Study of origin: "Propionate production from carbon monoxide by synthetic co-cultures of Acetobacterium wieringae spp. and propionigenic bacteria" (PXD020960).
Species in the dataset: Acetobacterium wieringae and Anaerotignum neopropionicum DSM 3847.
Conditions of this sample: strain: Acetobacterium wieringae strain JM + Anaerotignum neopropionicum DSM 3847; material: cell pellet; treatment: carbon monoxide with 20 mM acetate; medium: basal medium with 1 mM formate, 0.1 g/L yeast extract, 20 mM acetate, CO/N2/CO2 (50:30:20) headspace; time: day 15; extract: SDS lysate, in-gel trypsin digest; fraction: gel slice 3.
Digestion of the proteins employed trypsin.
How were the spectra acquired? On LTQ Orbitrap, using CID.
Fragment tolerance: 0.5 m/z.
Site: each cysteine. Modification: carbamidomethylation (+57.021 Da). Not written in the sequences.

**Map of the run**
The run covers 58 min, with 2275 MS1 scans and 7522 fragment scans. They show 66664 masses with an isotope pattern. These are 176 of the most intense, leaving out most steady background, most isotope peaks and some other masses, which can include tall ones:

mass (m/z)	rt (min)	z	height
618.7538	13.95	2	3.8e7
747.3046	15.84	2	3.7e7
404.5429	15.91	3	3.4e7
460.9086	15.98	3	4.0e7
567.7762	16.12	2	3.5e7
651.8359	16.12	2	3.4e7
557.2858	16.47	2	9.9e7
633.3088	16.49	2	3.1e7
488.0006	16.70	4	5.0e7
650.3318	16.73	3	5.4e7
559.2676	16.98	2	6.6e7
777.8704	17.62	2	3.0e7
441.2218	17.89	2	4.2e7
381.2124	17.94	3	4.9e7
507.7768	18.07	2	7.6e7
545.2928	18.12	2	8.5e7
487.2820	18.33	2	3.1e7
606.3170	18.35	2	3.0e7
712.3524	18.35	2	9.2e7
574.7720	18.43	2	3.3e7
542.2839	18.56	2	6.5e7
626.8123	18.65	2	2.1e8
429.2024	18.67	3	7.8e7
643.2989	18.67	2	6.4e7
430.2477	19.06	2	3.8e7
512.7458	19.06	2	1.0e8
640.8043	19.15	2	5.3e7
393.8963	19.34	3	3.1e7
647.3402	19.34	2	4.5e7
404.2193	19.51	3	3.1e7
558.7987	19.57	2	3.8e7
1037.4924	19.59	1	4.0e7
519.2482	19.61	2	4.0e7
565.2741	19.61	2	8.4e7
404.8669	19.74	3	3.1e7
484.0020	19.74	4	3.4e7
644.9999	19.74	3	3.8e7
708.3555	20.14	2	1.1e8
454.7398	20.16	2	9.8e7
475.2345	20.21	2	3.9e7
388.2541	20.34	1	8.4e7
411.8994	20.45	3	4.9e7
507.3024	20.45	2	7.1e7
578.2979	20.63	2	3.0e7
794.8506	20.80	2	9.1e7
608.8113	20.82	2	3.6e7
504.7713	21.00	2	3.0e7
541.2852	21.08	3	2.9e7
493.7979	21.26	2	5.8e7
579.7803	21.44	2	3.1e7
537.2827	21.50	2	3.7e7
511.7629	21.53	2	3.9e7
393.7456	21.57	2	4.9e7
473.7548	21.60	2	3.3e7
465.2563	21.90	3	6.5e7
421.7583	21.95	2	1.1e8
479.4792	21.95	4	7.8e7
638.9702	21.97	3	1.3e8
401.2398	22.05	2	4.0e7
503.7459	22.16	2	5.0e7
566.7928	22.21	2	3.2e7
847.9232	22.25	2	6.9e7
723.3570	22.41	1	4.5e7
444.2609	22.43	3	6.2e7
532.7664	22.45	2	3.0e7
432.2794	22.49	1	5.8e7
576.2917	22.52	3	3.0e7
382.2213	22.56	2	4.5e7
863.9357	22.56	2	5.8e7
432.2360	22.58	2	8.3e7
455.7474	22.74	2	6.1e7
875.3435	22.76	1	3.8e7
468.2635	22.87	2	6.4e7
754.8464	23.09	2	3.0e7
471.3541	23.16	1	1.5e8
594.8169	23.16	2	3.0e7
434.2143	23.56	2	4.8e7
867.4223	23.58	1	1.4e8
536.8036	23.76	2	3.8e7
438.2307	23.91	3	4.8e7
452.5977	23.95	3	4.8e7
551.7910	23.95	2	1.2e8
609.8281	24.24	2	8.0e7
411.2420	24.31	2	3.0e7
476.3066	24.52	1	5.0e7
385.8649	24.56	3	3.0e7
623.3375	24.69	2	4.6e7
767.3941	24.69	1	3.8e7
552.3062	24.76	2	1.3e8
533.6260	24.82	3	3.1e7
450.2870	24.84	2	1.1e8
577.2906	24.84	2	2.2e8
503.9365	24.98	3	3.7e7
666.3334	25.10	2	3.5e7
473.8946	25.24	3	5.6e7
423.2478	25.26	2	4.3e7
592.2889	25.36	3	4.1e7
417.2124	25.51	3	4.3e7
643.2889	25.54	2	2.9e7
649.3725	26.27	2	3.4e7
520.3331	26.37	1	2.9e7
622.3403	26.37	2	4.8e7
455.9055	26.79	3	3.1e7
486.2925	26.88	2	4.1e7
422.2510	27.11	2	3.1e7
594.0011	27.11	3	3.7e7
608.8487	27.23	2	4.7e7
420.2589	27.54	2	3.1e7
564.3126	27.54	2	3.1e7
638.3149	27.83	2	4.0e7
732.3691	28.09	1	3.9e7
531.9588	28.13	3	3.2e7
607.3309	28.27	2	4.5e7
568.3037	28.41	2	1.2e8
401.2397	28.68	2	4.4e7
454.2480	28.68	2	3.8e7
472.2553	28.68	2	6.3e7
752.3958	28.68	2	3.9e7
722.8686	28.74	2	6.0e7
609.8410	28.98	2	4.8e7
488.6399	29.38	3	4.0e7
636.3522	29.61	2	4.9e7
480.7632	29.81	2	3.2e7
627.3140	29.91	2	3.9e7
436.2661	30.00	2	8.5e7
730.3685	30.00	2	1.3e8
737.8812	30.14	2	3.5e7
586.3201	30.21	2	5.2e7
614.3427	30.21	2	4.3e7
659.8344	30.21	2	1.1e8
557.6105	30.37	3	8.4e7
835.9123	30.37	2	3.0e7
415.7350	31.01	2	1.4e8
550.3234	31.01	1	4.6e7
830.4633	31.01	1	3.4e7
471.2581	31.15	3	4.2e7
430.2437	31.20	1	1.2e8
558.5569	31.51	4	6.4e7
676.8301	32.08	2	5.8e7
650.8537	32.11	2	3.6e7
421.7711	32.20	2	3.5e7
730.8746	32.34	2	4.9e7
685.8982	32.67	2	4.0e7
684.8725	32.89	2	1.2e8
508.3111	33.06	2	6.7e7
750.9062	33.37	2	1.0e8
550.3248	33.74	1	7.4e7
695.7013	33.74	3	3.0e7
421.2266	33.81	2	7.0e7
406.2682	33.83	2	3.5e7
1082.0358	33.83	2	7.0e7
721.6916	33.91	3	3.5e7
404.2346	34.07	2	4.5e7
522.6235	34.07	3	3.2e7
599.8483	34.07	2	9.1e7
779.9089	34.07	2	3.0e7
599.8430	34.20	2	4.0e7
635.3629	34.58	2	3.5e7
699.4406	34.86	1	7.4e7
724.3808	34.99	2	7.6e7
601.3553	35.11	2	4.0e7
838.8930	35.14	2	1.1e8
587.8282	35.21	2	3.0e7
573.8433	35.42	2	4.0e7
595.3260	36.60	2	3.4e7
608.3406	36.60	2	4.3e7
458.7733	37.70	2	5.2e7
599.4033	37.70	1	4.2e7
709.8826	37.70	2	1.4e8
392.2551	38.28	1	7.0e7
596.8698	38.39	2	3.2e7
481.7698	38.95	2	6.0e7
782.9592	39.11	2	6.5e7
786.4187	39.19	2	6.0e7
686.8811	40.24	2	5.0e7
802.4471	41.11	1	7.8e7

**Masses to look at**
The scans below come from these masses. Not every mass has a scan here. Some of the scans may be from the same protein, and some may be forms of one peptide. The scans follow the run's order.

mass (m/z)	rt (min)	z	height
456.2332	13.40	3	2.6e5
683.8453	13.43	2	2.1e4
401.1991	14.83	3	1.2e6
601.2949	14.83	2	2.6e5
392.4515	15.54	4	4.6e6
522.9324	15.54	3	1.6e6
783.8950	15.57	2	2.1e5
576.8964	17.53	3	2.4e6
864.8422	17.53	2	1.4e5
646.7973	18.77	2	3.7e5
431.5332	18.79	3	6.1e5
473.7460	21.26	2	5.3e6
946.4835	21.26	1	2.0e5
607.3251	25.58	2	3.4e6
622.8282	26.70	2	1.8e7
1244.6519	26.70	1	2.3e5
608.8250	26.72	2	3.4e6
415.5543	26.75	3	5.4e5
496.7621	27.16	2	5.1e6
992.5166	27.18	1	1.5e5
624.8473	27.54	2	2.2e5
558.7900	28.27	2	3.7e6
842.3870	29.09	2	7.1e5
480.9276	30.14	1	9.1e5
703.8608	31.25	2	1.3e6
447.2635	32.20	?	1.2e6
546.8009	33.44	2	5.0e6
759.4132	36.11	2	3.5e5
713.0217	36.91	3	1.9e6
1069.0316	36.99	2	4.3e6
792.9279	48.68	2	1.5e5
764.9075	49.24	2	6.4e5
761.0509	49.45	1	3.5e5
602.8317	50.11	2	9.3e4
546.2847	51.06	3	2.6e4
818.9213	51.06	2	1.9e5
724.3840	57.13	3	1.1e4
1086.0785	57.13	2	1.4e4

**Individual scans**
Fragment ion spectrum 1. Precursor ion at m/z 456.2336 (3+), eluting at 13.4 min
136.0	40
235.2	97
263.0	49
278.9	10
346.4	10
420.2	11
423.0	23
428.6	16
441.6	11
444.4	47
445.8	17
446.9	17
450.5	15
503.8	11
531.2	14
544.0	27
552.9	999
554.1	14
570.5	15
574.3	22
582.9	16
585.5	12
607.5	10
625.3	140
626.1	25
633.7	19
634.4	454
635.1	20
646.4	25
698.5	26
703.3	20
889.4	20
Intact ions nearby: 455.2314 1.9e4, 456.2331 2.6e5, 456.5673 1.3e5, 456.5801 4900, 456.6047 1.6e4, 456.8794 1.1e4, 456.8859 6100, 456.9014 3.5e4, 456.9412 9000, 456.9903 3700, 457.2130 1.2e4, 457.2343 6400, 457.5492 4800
Suggested sequence: VYSKADEDIQAK
ID confidence: almost certain
Protein: Ktr system potassium uptake protein A (ktrA, A0A136WIP5, Anaerotignum neopropionicum)
Labelled peaks: y5+ 574.3 | y6+ 703.3 | y8+ 889.4 | y10++ 552.9 | y11++ 634.4 | b2+ 263.0 | y11-H2O++ 625.3 | a2+ 235.2 | immonium Y 136.0

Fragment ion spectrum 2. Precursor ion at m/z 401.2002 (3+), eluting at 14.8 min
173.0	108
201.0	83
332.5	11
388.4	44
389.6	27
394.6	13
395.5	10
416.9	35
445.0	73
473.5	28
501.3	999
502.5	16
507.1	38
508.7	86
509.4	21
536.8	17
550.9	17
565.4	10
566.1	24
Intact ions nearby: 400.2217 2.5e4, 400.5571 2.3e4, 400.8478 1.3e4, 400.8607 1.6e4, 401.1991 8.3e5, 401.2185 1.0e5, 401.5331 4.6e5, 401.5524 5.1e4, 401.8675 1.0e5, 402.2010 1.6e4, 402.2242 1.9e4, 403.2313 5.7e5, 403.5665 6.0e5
Suggested sequence: TVIINCHGCK
ID confidence: almost certain
Protein: 5,10-methylene tetrahydromethanopterin reductase (ACWI_34500, A0A1F2PDL1, Acetobacterium wieringae)
Labelled peaks: y6++ 388.4 | y7++ 445.0 | b2+ 201.0 | a2+ 173.0 | y4+ or y8++ 501.3

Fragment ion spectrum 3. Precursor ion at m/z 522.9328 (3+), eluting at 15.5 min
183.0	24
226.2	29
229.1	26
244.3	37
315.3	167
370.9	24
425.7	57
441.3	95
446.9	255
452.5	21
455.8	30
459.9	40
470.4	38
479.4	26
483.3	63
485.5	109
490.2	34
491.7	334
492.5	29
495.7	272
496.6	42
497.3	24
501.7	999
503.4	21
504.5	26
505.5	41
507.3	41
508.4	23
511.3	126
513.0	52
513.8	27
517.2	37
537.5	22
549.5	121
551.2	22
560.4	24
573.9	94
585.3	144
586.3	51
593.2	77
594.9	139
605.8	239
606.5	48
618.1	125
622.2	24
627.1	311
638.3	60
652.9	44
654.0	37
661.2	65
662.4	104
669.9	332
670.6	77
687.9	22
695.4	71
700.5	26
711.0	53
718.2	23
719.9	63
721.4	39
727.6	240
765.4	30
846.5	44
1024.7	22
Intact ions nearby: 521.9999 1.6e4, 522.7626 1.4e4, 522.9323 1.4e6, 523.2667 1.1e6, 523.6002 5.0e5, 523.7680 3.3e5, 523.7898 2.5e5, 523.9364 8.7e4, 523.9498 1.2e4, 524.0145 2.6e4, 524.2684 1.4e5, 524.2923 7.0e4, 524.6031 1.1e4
Suggested sequence: LDKLDNM(+15.99)KYDAPK
ID confidence: almost certain
Protein: 5,10-methylene tetrahydromethanopterin reductase (ACWI_34500, A0A1F2PDL1, Acetobacterium wieringae)
Labelled peaks: y2+ 244.3 | y3+ 315.3 | y5+ 593.2 | y6+ 721.4 | y8++ 491.7 | y9++ 549.5 | y10++ 605.8 | y11++ 669.9 | y11+++ 446.9 | y12++ 727.6 | y12+++ 485.5 | b2+ 229.1 | b4+ 470.4 | b5+ 585.3 | b7+ 846.5 | b10++ 627.1 | b11++ 662.4 | b12++ 711.0 | y2-H2O+ 226.2 | b10-H2O++ 618.1 | b5+ M+1 586.3

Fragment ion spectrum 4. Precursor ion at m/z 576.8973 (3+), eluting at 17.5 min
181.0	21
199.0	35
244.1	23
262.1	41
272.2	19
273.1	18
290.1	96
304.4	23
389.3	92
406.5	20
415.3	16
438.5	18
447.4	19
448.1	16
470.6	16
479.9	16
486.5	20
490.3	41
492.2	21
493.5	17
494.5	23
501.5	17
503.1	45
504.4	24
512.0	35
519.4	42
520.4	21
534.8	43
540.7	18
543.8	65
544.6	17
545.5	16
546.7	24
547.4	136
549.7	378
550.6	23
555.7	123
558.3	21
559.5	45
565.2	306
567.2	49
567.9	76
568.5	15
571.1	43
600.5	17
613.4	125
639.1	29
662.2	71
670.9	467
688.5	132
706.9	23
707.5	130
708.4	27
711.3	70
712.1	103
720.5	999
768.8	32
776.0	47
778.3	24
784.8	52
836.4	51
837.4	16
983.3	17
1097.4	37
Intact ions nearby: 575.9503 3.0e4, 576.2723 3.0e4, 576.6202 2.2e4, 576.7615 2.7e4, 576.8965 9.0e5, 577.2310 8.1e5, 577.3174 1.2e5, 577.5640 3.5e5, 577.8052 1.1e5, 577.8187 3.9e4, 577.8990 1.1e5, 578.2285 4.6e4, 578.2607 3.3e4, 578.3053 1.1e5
Suggested sequence: CEVDKNM(+15.99)ECGWER
ID confidence: almost certain
Protein: 5,10-methylene tetrahydromethanopterin reductase (ACWI_34500, A0A1F2PDL1, Acetobacterium wieringae)
Labelled peaks: y2+ 304.4 | y3+ 490.3 | y4+ 547.4 | y5+ 707.5 | y6+ 836.4 | y7++ 492.2 | y8+ 1097.4 | y9++ 613.4 | y10++ 670.9 | y11++ 720.5 | b2+ 290.1 | b3+ 389.3 | b4+ 504.4 | b8++ 512.0 | y11-NH3++ 712.1 | y5+ M+1 708.4 | y6+ M+1 837.4

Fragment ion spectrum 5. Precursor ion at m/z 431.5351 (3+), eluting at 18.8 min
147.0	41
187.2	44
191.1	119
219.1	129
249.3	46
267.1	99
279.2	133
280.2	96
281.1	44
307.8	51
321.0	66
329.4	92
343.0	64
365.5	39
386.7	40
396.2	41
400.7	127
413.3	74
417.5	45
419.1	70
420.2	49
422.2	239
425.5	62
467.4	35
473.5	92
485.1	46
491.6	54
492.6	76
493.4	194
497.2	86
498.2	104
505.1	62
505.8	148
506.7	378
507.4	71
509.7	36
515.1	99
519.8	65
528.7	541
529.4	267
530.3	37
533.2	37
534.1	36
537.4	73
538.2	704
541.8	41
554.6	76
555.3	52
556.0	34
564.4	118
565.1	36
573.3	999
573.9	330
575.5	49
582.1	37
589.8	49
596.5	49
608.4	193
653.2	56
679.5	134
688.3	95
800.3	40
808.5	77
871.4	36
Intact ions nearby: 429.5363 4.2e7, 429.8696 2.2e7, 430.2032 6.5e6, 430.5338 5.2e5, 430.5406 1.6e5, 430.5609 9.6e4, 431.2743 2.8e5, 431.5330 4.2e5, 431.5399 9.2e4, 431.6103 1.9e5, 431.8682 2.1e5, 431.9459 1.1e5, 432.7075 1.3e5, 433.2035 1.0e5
Suggested sequence: FAEHEADAFQK
ID confidence: almost certain
Protein: 5,10-methylene tetrahydromethanopterin reductase (ACWI_34500, A0A1F2PDL1, Acetobacterium wieringae)
Labelled peaks: y3+ 422.2 | y4+ 493.4 | y5+ 608.4 | y6+ 679.5 | y7+ 808.5 | y8++ 473.5 | y9++ 538.2 | y10++ 573.3 | b2+ 219.1 | b5++ 307.8 | b7+ 800.3 | b7++ 400.7 | b8+ 871.4 | y10-H2O++ 564.4 | a2+ 191.1

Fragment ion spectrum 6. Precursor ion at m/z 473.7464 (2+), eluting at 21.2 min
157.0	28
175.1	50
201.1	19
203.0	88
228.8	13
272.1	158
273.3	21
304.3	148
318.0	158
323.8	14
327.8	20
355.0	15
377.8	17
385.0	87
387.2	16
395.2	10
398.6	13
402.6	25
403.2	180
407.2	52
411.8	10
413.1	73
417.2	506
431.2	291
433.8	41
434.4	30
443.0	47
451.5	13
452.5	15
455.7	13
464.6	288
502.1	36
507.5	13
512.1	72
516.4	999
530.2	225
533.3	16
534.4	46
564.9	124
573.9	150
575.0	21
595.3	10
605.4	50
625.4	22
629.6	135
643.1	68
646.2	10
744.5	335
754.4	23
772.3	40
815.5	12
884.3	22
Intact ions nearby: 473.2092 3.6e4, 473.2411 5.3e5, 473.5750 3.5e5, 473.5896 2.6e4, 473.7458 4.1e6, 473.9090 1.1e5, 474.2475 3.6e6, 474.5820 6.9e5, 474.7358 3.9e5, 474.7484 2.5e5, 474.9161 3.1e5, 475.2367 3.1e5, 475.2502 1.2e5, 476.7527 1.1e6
Suggested sequence: SDDIVIER
ID confidence: almost certain
Protein: GTP cyclohydrolase 1 (folE, A0A1F2PDP8, Acetobacterium wieringae)
Labelled peaks: y2+ 304.3 | y3+ 417.2 | y4+ 516.4 | y5+ 629.6 | y6+ 744.5 | b2+ 203.0 | b3+ 318.0 | b4+ 431.2 | b5+ 530.2 | b7+ 772.3 | y1-H2O+ 157.0 | b4-H2O+ 413.1 | b5-H2O+ 512.1 | b6-H2O+ 625.4 | b7-H2O+ 754.4 | a4+ 403.2 | a5+ 502.1 | prec-H2O++ 464.6

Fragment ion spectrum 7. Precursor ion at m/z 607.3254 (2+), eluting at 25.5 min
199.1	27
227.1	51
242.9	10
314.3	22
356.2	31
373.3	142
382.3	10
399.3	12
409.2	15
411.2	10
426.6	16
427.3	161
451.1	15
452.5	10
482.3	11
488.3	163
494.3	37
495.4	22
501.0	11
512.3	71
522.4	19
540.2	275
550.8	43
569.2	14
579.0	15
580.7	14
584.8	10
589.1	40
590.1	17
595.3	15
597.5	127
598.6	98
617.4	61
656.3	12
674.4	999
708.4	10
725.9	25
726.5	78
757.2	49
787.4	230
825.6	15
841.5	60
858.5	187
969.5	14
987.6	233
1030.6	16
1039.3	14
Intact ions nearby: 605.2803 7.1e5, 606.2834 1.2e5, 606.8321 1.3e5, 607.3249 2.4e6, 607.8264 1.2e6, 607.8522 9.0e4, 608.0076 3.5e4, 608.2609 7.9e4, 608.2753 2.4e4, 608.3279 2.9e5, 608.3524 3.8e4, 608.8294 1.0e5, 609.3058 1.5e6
Suggested sequence: ILEAIGEDPTR
ID confidence: almost certain
Protein: GTP cyclohydrolase 1 (folE, A0A1F2PDP8, Acetobacterium wieringae)
Labelled peaks: y3+ 373.3 | y4+ 488.3 | y5+ 617.4 | y6+ 674.4 | y7+ 787.4 | y8+ 858.5 | y9+ 987.6 | y9++ 494.3 | y10++ 550.8 | b2+ 227.1 | b4+ 427.3 | b6+ 597.5 | b7+ 726.5 | a2+ 199.1

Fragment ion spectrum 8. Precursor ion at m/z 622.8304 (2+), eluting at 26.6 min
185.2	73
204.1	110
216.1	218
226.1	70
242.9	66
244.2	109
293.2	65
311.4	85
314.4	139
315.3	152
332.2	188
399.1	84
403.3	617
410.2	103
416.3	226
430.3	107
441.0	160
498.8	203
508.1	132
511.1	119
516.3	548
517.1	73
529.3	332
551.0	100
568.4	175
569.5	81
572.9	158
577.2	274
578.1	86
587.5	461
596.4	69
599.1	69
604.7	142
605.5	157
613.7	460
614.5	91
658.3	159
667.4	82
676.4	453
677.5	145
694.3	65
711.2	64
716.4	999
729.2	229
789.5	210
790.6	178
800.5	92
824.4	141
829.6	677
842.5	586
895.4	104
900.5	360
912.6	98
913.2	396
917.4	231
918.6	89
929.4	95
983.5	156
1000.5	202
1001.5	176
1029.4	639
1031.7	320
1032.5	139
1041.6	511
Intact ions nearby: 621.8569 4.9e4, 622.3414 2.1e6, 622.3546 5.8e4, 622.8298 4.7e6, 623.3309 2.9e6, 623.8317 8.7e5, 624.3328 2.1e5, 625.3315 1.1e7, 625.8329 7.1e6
Suggested sequence: SQEAIEALAQGK
ID confidence: almost certain
Protein: 5,10-methylene tetrahydromethanopterin reductase (ACWI_34500, A0A1F2PDL1, Acetobacterium wieringae)
Labelled peaks: y2+ 204.1 | y3+ 332.2 | y4+ 403.3 | y5+ 516.3 | y6+ 587.5 | y7+ 716.4 | y8+ 829.6 | y9+ 900.5 | y10+ 1029.4 | b2+ 216.1 | b4+ 416.3 | b5+ 529.3 | b6+ 658.3 | b7+ 729.2 | b8+ 842.5 | b10+ 1041.6 | b4-NH3+ 399.1 | b5-H2O+ 511.1 | b7-H2O+ 711.2 | b8-H2O+ 824.4 | b9-H2O+ 895.4 | prec-H2O++ 613.7

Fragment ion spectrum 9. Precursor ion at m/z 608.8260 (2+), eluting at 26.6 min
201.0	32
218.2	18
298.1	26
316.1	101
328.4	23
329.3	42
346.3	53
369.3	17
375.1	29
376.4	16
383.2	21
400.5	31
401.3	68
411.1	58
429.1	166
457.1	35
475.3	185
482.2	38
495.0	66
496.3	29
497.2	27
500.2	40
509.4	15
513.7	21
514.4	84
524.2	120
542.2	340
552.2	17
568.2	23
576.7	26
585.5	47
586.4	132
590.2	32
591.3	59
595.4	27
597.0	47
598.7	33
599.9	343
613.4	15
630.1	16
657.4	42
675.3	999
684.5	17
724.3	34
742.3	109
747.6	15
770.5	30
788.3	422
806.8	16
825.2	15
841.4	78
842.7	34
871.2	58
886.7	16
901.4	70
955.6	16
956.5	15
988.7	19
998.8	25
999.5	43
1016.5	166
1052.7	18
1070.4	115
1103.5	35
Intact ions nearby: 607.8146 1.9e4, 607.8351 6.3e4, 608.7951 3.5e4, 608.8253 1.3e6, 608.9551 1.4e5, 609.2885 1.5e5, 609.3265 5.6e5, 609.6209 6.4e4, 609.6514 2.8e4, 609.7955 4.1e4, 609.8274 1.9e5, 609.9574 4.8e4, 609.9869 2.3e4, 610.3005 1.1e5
Suggested sequence: LSDLLAEEQAK
ID confidence: almost certain
Protein: Cell division protein ZapA (ACWI_21310, A0A1F2PG76, Acetobacterium wieringae)
Labelled peaks: y3+ 346.3 | y4+ 475.3 | y6+ 675.3 | y7+ 788.3 | y8+ 901.4 | y9+ 1016.5 | y10+ 1103.5 | b3+ 316.1 | b4+ 429.1 | b5+ 542.2 | b7+ 742.3 | b8+ 871.2 | b10+ 1070.4 | y4-H2O+ 457.1 | b3-H2O+ 298.1 | b4-H2O+ 411.1 | b5-H2O+ 524.2 | b6-H2O+ 595.4 | b7-H2O+ 724.3 | a4+ 401.3 | a5+ 514.4 | prec-H2O++ 599.9

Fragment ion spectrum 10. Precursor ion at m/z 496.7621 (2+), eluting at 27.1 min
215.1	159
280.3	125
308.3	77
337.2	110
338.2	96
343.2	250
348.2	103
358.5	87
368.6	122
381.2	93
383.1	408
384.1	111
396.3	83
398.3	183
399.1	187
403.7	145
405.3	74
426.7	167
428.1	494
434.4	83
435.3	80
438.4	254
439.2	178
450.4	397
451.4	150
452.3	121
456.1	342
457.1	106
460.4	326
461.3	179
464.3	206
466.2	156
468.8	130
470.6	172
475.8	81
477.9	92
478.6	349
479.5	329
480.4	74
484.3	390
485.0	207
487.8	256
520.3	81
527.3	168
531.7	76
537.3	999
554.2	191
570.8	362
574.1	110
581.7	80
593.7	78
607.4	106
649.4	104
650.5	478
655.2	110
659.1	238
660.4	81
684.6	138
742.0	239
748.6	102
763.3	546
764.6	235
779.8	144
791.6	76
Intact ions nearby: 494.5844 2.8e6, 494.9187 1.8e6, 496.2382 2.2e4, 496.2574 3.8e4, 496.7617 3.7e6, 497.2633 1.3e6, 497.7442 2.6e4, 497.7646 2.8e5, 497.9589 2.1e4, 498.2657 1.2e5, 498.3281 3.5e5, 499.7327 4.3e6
Suggested sequence: NDLLAQYR
ID confidence: almost certain
Protein: Cell division protein ZapA (ACWI_21310, A0A1F2PG76, Acetobacterium wieringae)
Labelled peaks: y3+ 466.2 | y4+ 537.3 | y5+ 650.5 | y6+ 763.3 | b3+ 343.2 | b4+ 456.1 | b5+ 527.3 | b6+ 655.2 | prec-H2O++ 487.8 | b4+ M+1 457.1

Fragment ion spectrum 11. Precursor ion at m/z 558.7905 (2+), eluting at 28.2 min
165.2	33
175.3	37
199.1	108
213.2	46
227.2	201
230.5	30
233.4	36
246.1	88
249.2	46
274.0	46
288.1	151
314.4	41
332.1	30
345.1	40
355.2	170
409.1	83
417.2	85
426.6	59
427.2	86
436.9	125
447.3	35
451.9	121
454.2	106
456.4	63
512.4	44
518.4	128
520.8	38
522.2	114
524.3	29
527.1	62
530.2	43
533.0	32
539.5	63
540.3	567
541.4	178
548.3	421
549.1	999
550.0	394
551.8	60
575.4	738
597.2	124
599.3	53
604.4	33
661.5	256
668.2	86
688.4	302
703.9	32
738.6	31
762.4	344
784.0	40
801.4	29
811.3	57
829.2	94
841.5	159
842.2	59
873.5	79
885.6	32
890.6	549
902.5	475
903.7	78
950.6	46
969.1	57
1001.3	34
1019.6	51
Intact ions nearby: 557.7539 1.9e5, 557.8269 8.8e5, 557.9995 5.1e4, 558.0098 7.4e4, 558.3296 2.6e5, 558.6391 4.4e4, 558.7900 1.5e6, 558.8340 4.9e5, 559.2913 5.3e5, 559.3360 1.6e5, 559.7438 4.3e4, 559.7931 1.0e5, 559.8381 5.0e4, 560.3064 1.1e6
Suggested sequence: PEQTIMELR
ID confidence: almost certain
Protein: Cell division protein ZapA (ACWI_21310, A0A1F2PG76, Acetobacterium wieringae)
Labelled peaks: y1+ 175.3 | y2+ 288.1 | y3+ 417.2 | y4+ 548.3 | y5+ 661.5 | y6+ 762.4 | y7+ 890.6 | y8+ 1019.6 | b2+ 227.2 | b3+ 355.2 | b4+ 456.4 | b7+ 829.2 | y7-NH3+ 873.5 | y7-H2O++ 436.9 | b7-H2O+ 811.3 | a2+ 199.1 | a7+ 801.4

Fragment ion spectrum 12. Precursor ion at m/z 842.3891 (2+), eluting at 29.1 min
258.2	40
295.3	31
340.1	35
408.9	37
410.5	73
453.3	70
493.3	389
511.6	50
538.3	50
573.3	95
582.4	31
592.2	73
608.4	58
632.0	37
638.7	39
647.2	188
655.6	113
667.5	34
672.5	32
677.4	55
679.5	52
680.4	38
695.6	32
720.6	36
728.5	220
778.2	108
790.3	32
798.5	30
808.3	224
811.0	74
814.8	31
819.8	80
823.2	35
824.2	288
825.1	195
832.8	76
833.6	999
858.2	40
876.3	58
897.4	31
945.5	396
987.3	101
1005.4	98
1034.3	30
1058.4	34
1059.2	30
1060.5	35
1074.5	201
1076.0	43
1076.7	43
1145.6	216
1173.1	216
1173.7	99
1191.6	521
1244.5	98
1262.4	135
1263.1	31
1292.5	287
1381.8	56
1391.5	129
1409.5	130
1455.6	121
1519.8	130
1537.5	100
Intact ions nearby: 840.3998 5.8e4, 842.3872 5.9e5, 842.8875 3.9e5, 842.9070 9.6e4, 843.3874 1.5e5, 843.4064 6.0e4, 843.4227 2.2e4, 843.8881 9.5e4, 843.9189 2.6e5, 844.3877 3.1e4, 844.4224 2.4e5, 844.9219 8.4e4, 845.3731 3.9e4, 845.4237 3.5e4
Against scan 5, this peptide measures about 391.18 Da heavier. Recurring here: that scan's y4+, y5+, y7+ and y10++. Moved by the same mass: that scan's b7+ to 1191.6 (b10+ here), b8+ to 1262.4 (b11+ here).
Suggested sequence: EVYFAEHEADAFQK
ID confidence: almost certain
Protein: 5,10-methylene tetrahydromethanopterin reductase (ACWI_34500, A0A1F2PDL1, Acetobacterium wieringae)
Labelled peaks: y4+ 493.3 | y5+ 608.4 | y7+ 808.3 | y8+ 945.5 | y9+ 1074.5 | y10+ 1145.6 | y10++ 573.3 | y11+ 1292.5 | y11++ 647.2 | y12+ 1455.6 | y12++ 728.5 | y13++ 778.2 | b7+ 876.3 | b8+ 1005.4 | b10+ 1191.6 | b11+ 1262.4 | b12+ 1409.5 | b13+ 1537.5 | y2-NH3+ 258.2 | y7-H2O+ 790.3 | b5-H2O+ 592.2 | b7-H2O+ 858.2 | b8-H2O+ 987.3 | b9-H2O+ 1058.4 | b11-H2O+ 1244.5 | b12-H2O+ 1391.5 | b13-H2O+ 1519.8 | a5+ 582.4 | prec-H2O++ 833.6

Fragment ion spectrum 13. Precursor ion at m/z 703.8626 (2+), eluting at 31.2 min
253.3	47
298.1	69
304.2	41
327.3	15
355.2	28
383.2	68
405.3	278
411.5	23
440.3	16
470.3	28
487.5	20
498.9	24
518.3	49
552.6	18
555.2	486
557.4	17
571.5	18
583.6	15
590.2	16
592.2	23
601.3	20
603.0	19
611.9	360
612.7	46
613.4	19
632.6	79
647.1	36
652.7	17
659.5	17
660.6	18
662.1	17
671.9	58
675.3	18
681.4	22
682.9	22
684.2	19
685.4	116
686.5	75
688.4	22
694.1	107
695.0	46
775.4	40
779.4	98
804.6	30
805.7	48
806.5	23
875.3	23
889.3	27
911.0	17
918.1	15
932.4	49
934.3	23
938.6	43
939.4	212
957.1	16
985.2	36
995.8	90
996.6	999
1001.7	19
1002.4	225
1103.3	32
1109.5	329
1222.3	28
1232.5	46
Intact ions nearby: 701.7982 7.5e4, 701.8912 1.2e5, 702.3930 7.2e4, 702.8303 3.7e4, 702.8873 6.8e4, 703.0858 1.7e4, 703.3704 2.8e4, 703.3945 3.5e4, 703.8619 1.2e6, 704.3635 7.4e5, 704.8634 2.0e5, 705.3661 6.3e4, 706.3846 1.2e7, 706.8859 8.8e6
Suggested sequence: IAILGCM(+15.99)NITER
ID confidence: almost certain
Protein: Cell division protein ZapA (ACWI_21310, A0A1F2PG76, Acetobacterium wieringae)
Labelled peaks: y2+ 304.2 | y3+ 405.3 | y4+ 518.3 | y6+ 779.4 | y7+ 939.4 | y7++ 470.3 | y8+ 996.6 | y8++ 498.9 | y9+ 1109.5 | y9++ 555.2 | y10++ 611.9 | b3+ 298.1 | b4+ 411.5 | b7+ 775.4 | b8+ 889.3 | b9+ 1002.4 | b11+ 1232.5 | a4+ 383.2

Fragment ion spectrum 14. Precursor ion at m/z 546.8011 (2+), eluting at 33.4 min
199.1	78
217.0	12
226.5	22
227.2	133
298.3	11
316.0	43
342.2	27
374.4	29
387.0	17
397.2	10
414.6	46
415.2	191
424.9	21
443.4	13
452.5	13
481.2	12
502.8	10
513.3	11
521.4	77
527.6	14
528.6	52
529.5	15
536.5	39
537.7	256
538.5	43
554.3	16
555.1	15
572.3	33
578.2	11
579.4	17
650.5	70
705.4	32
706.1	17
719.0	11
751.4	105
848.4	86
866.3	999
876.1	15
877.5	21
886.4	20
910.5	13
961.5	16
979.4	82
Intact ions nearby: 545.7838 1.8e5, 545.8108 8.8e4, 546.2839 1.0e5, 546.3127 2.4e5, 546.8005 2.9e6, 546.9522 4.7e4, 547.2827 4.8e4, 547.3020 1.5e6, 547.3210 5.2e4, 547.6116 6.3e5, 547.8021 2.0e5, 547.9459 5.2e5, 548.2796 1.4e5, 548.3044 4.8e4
Suggested sequence: ILDTEFNLK
ID confidence: almost certain
Protein: Cell division protein ZapA (ACWI_21310, A0A1F2PG76, Acetobacterium wieringae)
Labelled peaks: y3+ 374.4 | y4+ 521.4 | y5+ 650.5 | y6+ 751.4 | y7+ 866.3 | y8+ 979.4 | b2+ 227.2 | b3+ 342.2 | b5+ 572.3 | y7-H2O+ 848.4 | a2+ 199.1 | a4+ 415.2 | prec-H2O++ 537.7

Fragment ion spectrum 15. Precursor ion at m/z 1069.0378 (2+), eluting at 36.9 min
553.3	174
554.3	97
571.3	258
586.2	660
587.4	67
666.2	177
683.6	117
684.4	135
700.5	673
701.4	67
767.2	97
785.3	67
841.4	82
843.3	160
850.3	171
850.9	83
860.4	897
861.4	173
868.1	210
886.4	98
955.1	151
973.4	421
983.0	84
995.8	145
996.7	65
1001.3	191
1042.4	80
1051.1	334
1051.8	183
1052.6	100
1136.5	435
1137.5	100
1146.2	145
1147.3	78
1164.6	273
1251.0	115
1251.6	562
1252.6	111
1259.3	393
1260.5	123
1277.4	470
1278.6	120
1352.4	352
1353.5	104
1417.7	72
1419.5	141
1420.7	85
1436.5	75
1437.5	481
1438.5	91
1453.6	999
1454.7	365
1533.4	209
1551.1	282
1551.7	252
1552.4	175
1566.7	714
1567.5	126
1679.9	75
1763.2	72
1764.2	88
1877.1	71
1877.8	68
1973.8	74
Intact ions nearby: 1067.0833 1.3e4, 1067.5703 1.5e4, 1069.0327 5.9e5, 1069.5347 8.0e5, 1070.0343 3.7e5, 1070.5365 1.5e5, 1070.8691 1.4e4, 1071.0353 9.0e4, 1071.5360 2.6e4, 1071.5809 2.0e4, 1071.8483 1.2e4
Suggested sequence: EVTQIITTDYICNPDNLK
ID confidence: highly likely
Protein: 5,10-methylene tetrahydromethanopterin reductase (ACWI_34500, A0A1F2PDL1, Acetobacterium wieringae)
Labelled peaks: y5+ 586.2 | y6+ 700.5 | y7+ 860.4 | y8+ 973.4 | y9+ 1136.5 | y10+ 1251.6 | y11+ 1352.4 | y12+ 1453.6 | y13+ 1566.7 | y14+ 1679.9 | y16++ 955.1 | b5+ 571.3 | b6+ 684.4 | b7+ 785.3 | b8+ 886.4 | b9+ 1001.3 | b10+ 1164.6 | b11+ 1277.4 | b12+ 1437.5 | b13+ 1551.7 | b16+ 1877.8 | y7-NH3+ 843.3 | y12-NH3+ 1436.5 | b5-H2O+ 553.3 | b6-H2O+ 666.2 | b7-H2O+ 767.2 | b12-H2O+ 1419.5 | b17-NH3+ 1973.8 | y6+ M+1 701.4 | y7+ M+1 861.4 | y9+ M+1 1137.5 | y10+ M+1 1252.6 | y11+ M+1 1353.5 | b12+ M+1 1438.5 | y12+ M+1 1454.7 | y13+ M+1 1567.5

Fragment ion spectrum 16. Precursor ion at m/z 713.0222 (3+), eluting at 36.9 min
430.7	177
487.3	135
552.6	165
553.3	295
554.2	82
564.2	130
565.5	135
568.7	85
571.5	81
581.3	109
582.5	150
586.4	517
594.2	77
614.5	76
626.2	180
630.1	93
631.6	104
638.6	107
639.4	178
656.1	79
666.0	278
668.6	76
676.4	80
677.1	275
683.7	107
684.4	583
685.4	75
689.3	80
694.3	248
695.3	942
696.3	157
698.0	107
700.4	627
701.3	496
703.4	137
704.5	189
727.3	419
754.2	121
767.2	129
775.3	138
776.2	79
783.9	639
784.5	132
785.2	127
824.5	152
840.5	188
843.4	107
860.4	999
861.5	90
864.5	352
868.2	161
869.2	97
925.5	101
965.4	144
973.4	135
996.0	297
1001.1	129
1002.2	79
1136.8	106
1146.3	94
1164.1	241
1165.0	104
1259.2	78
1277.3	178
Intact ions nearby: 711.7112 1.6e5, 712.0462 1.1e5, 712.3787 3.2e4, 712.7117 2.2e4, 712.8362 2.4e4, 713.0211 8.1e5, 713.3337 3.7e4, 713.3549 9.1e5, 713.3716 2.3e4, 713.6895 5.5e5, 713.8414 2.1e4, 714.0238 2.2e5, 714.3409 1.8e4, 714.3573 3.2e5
Same neutral mass as scan 15, in a different charge state and at about the same time. The peaks in common include scan 15's b6+, y5+, y6+, y7+ and y8+.
Suggested sequence: EVTQIITTDYICNPDNLK
ID confidence: almost certain
Protein: 5,10-methylene tetrahydromethanopterin reductase (ACWI_34500, A0A1F2PDL1, Acetobacterium wieringae)
Labelled peaks: y5+ 586.4 | y6+ 700.4 | y7+ 860.4 | y7++ 430.7 | y8+ 973.4 | y8++ 487.3 | y9++ 568.7 | y10++ 626.2 | y11++ 677.1 | y12++ 727.3 | y13++ 783.9 | y14++ 840.5 | b6+ 684.4 | b11++ 639.4 | y7-NH3+ 843.4 | b5-H2O+ 553.3 | b5-H2O+ M+1 554.2 | b6+ M+1 685.4 | y7+ M+1 861.5

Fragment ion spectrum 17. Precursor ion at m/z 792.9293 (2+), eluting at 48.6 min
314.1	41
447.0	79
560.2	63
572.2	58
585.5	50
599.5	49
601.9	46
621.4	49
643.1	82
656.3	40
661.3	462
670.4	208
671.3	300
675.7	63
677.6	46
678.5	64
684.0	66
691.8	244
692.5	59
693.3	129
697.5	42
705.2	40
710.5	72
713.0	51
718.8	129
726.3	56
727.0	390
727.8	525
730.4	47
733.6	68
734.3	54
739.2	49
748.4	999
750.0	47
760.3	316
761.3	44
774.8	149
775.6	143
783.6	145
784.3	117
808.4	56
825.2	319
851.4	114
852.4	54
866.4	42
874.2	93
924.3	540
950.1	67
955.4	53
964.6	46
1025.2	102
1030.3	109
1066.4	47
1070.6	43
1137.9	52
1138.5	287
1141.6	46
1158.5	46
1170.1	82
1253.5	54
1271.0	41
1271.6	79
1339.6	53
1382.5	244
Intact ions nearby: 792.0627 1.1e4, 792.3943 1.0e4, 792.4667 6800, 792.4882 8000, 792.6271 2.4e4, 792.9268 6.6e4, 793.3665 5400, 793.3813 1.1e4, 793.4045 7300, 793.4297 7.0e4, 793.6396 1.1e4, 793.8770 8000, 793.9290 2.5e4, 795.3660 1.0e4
Suggested sequence: ELALQNGVVTLDELA
ID confidence: almost certain
Protein: DUF975 family protein (FXB42_05190, A0A5D0WSW9, Acetobacterium wieringae)
Labelled peaks: y4+ 447.0 | y5+ 560.2 | y6+ 661.3 | y7+ 760.3 | y10+ 1030.3 | y11+ 1158.5 | y12+ 1271.6 | b7+ 726.3 | b8+ 825.2 | b9+ 924.3 | b10+ 1025.2 | b11+ 1138.5 | b13+ 1382.5 | y6-H2O+ 643.1 | prec-H2O++ 783.6 | y7+ M+1 761.3

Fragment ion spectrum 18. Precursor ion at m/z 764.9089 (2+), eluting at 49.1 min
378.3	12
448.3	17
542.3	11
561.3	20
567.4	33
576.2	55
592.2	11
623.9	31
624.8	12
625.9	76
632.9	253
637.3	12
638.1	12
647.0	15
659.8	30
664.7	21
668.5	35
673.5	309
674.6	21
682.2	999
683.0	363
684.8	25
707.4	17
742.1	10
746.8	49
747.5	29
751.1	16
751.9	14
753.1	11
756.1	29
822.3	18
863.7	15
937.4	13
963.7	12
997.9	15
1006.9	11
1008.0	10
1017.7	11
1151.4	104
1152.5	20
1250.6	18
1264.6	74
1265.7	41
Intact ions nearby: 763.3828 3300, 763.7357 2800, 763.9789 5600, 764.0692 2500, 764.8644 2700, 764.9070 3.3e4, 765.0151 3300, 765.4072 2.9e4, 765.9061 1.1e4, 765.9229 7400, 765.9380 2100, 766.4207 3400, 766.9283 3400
Suggested sequence: HTDVINAADTILVF
ID confidence: almost certain
Protein: 5,10-methylene tetrahydromethanopterin reductase (ACWI_34500, A0A1F2PDL1, Acetobacterium wieringae)
Labelled peaks: b11+ 1151.4 | b11++ 576.2 | b12+ 1264.6 | b12++ 632.9 | b13++ 682.2 | b13-H2O++ 673.5 | b11+ M+1 1152.5 | b12+ M+1 1265.7

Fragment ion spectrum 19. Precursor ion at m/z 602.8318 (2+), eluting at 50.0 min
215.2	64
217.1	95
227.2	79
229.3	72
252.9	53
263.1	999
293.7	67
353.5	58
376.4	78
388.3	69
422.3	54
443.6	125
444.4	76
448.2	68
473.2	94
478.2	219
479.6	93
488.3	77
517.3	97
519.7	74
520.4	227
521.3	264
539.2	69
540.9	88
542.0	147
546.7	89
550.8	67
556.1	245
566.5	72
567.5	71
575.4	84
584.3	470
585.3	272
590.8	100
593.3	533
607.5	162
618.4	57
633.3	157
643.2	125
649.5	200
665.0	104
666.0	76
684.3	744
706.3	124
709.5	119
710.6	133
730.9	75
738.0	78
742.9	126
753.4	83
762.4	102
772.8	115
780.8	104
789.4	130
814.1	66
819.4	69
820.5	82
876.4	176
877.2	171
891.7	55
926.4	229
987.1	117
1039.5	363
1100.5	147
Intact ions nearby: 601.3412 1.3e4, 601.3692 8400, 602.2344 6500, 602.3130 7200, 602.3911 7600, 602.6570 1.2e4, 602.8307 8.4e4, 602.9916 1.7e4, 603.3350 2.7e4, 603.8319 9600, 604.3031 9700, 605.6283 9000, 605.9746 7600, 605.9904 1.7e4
Suggested sequence: TILDLQNQLF
ID confidence: almost certain
Protein: Cell division protein ZapA (ACWI_21310, A0A1F2PG76, Acetobacterium wieringae)
Labelled peaks: y4+ 521.3 | y5+ 649.5 | y6+ 762.4 | y7+ 877.2 | b2+ 215.2 | b5+ 556.1 | b6+ 684.3 | b8+ 926.4 | b9+ 1039.5

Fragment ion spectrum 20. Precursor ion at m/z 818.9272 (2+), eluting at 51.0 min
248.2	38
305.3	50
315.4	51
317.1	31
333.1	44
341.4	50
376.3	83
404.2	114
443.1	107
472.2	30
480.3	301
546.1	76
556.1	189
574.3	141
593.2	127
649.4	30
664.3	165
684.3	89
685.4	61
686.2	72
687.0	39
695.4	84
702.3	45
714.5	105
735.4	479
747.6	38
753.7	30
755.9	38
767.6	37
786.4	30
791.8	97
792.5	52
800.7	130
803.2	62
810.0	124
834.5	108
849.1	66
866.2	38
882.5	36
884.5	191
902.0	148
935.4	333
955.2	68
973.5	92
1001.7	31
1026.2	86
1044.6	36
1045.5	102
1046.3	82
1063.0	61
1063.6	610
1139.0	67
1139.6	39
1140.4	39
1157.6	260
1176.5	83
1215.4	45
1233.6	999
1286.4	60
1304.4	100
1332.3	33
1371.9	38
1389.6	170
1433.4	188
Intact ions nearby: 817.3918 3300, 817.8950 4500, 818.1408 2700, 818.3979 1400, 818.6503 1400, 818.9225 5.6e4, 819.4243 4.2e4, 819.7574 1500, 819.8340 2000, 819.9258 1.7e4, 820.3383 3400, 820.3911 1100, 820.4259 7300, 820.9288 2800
Suggested sequence: SCGVGIQTVAALFEGK
ID confidence: almost certain
Protein: 5,10-methylene tetrahydromethanopterin reductase (ACWI_34500, A0A1F2PDL1, Acetobacterium wieringae)
Labelled peaks: y3+ 333.1 | y4+ 480.3 | y5+ 593.2 | y6+ 664.3 | y7+ 735.4 | y8+ 834.5 | y9+ 935.4 | y10+ 1063.6 | y11+ 1176.5 | y12+ 1233.6 | y14+ 1389.6 | y14++ 695.4 | b2+ 248.2 | b4+ 404.2 | b6+ 574.3 | b7+ 702.3 | b8+ 803.2 | b10+ 973.5 | b11+ 1044.6 | b12+ 1157.6 | b13+ 1304.4 | b14+ 1433.4 | y10-H2O+ 1045.5 | y14-H2O+ 1371.9 | b5-H2O+ 443.1 | b6-H2O+ 556.1 | b7-H2O+ 684.3 | b8-NH3+ 786.4 | b9-H2O+ 884.5 | b12-H2O+ 1139.6 | a4+ 376.3 | a6+ 546.1 | prec-H2O++ 810.0

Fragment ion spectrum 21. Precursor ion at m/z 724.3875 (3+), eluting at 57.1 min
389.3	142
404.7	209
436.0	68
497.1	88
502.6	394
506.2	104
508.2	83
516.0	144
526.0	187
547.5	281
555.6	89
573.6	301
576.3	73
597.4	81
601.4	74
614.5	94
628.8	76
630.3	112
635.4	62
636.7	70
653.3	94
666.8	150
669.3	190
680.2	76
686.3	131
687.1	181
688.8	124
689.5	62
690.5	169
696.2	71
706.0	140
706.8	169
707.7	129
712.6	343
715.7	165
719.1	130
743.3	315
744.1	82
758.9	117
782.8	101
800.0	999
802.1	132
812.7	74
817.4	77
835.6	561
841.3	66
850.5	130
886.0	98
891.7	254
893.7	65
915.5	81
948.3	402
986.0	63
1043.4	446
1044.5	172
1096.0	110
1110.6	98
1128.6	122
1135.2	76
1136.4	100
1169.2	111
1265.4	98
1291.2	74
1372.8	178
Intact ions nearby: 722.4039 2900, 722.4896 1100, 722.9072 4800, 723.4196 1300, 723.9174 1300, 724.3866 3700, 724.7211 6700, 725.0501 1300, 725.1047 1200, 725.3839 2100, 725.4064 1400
Suggested sequence: ITTAQVDADNVDELIALIEK
ID confidence: highly likely
Protein: Carboxynorspermidine synthase (ACWI_16260, A0A1F2PI93, Acetobacterium wieringae)
Labelled peaks: y3+ 389.3 | y4+ 502.6 | y5+ 573.6 | y9+ 1043.4 | y11++ 628.8 | b6+ 614.5 | b9+ 915.5 | b11+ 1128.6 | b13+ 1372.8 | b14++ 743.3 | b15++ 800.0 | b16++ 835.6 | b18++ 948.3 | b6-NH3+ 597.4 | b11-H2O+ 1110.6 | y6+ or y12++ 686.3 | y9+ M+1 1044.5

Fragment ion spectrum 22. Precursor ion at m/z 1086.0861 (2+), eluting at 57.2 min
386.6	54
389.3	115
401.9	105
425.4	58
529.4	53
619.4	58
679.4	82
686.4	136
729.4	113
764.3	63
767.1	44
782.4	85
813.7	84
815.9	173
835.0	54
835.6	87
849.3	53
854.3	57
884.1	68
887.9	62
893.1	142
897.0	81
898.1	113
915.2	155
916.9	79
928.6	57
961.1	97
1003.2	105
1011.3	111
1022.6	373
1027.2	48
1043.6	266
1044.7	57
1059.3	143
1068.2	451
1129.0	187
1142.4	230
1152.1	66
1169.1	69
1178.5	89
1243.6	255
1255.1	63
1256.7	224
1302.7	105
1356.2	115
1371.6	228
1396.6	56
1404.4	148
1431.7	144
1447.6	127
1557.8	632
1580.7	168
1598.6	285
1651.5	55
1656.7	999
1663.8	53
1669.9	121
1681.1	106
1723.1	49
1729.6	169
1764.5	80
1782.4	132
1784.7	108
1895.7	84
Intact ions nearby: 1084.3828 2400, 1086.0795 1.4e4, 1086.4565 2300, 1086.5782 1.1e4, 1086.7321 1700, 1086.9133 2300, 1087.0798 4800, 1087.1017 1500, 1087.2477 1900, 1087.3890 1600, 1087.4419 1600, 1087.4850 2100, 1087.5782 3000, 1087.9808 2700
The same neutral mass as scan 21, at another charge and at about the same time. Shared peaks include scan 21's b9+, y3+ and y9+.
Suggested sequence: ITTAQVDADNVDELIALIEK
ID confidence: highly likely
Protein: Carboxynorspermidine synthase (ACWI_16260, A0A1F2PI93, Acetobacterium wieringae)
Labelled peaks: y3+ 389.3 | y6+ 686.4 | y8+ 928.6 | y9+ 1043.6 | y10+ 1142.4 | y11+ 1256.7 | y12+ 1371.6 | y14+ 1557.8 | y15+ 1656.7 | y16+ 1784.7 | y16++ 893.1 | b7+ 729.4 | b9+ 915.2 | b12+ 1243.6 | b15+ 1598.6 | b16+ 1669.9 | b18+ 1895.7 | y16-H2O++ 884.1 | b8-H2O+ 782.4 | b15-H2O+ 1580.7 | y9+ M+1 1044.7

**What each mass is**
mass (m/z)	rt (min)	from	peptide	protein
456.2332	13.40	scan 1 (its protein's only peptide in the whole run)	VYSKADEDIQAK	ktrA (rests on one peptide)
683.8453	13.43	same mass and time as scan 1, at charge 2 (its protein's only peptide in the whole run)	VYSKADEDIQAK	ktrA (rests on one peptide)
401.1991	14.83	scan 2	TVIINCHGCK	5,10-methylene tetrahydromethanopterin reductase (A0A1F2PDL1)
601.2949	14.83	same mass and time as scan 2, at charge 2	TVIINCHGCK	5,10-methylene tetrahydromethanopterin reductase (A0A1F2PDL1)
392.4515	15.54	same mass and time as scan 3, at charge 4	LDKLDNM(+15.99)KYDAPK	5,10-methylene tetrahydromethanopterin reductase (A0A1F2PDL1)
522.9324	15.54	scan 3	LDKLDNM(+15.99)KYDAPK	5,10-methylene tetrahydromethanopterin reductase (A0A1F2PDL1)
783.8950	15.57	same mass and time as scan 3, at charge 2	LDKLDNM(+15.99)KYDAPK	5,10-methylene tetrahydromethanopterin reductase (A0A1F2PDL1)
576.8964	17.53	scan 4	CEVDKNM(+15.99)ECGWER	5,10-methylene tetrahydromethanopterin reductase (A0A1F2PDL1)
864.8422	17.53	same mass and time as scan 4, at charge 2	CEVDKNM(+15.99)ECGWER	5,10-methylene tetrahydromethanopterin reductase (A0A1F2PDL1)
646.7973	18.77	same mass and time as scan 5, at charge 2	FAEHEADAFQK	5,10-methylene tetrahydromethanopterin reductase (A0A1F2PDL1)
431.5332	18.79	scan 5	FAEHEADAFQK	5,10-methylene tetrahydromethanopterin reductase (A0A1F2PDL1)
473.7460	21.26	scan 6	SDDIVIER	folE
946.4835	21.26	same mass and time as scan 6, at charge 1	SDDIVIER	folE
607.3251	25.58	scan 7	ILEAIGEDPTR	folE
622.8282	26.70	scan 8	SQEAIEALAQGK	5,10-methylene tetrahydromethanopterin reductase (A0A1F2PDL1)
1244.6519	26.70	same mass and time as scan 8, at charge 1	SQEAIEALAQGK	5,10-methylene tetrahydromethanopterin reductase (A0A1F2PDL1)
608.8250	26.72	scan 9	LSDLLAEEQAK	Cell division protein ZapA (A0A1F2PG76)
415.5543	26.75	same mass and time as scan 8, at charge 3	SQEAIEALAQGK	5,10-methylene tetrahydromethanopterin reductase (A0A1F2PDL1)
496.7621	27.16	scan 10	NDLLAQYR	Cell division protein ZapA (A0A1F2PG76)
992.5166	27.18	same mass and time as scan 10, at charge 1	NDLLAQYR	Cell division protein ZapA (A0A1F2PG76)
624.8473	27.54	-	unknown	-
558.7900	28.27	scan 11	PEQTIMELR	Cell division protein ZapA (A0A1F2PG76)
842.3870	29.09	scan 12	EVYFAEHEADAFQK	5,10-methylene tetrahydromethanopterin reductase (A0A1F2PDL1)
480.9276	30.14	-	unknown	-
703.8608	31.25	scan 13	IAILGCM(+15.99)NITER	Cell division protein ZapA (A0A1F2PG76)
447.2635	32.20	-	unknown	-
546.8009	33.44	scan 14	ILDTEFNLK	Cell division protein ZapA (A0A1F2PG76)
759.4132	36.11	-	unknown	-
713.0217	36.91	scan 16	EVTQIITTDYICNPDNLK	5,10-methylene tetrahydromethanopterin reductase (A0A1F2PDL1)
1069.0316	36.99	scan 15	EVTQIITTDYICNPDNLK	5,10-methylene tetrahydromethanopterin reductase (A0A1F2PDL1)
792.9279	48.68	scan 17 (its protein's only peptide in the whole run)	ELALQNGVVTLDELA	DUF975 family protein (A0A5D0WSW9) (rests on one peptide)
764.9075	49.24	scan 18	HTDVINAADTILVF	5,10-methylene tetrahydromethanopterin reductase (A0A1F2PDL1)
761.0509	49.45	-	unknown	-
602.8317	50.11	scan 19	TILDLQNQLF	Cell division protein ZapA (A0A1F2PG76)
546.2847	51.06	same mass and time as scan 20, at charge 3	SCGVGIQTVAALFEGK	5,10-methylene tetrahydromethanopterin reductase (A0A1F2PDL1)
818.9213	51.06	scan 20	SCGVGIQTVAALFEGK	5,10-methylene tetrahydromethanopterin reductase (A0A1F2PDL1)
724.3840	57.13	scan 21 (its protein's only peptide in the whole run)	ITTAQVDADNVDELIALIEK	Carboxynorspermidine synthase (A0A1F2PI93) (rests on one peptide)
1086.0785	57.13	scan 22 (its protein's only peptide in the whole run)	ITTAQVDADNVDELIALIEK	Carboxynorspermidine synthase (A0A1F2PI93) (rests on one peptide)

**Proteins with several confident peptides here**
- Scans 2, 3, 4, 5, 8, 12, 15, 16, 18 and 20: 9 peptides of 5,10-methylene tetrahydromethanopterin reductase (ACWI_34500, A0A1F2PDL1, Acetobacterium wieringae). These scans cover residues 8-43, 50-67, 73-102, 163-175 and 183-195 of its 205 residues.
- Scans 6 and 7: 2 peptides of GTP cyclohydrolase 1 (folE, A0A1F2PDP8, Acetobacterium wieringae). These scans cover residues 14-24 and 61-68 of its 186 residues.
- Scans 9, 10, 11, 13, 14 and 19: 6 peptides of Cell division protein ZapA (ACWI_21310, A0A1F2PG76, Acetobacterium wieringae). These scans cover residues 2-19, 53-64, 96-106, 125-132 and 148-157 of its 186 residues.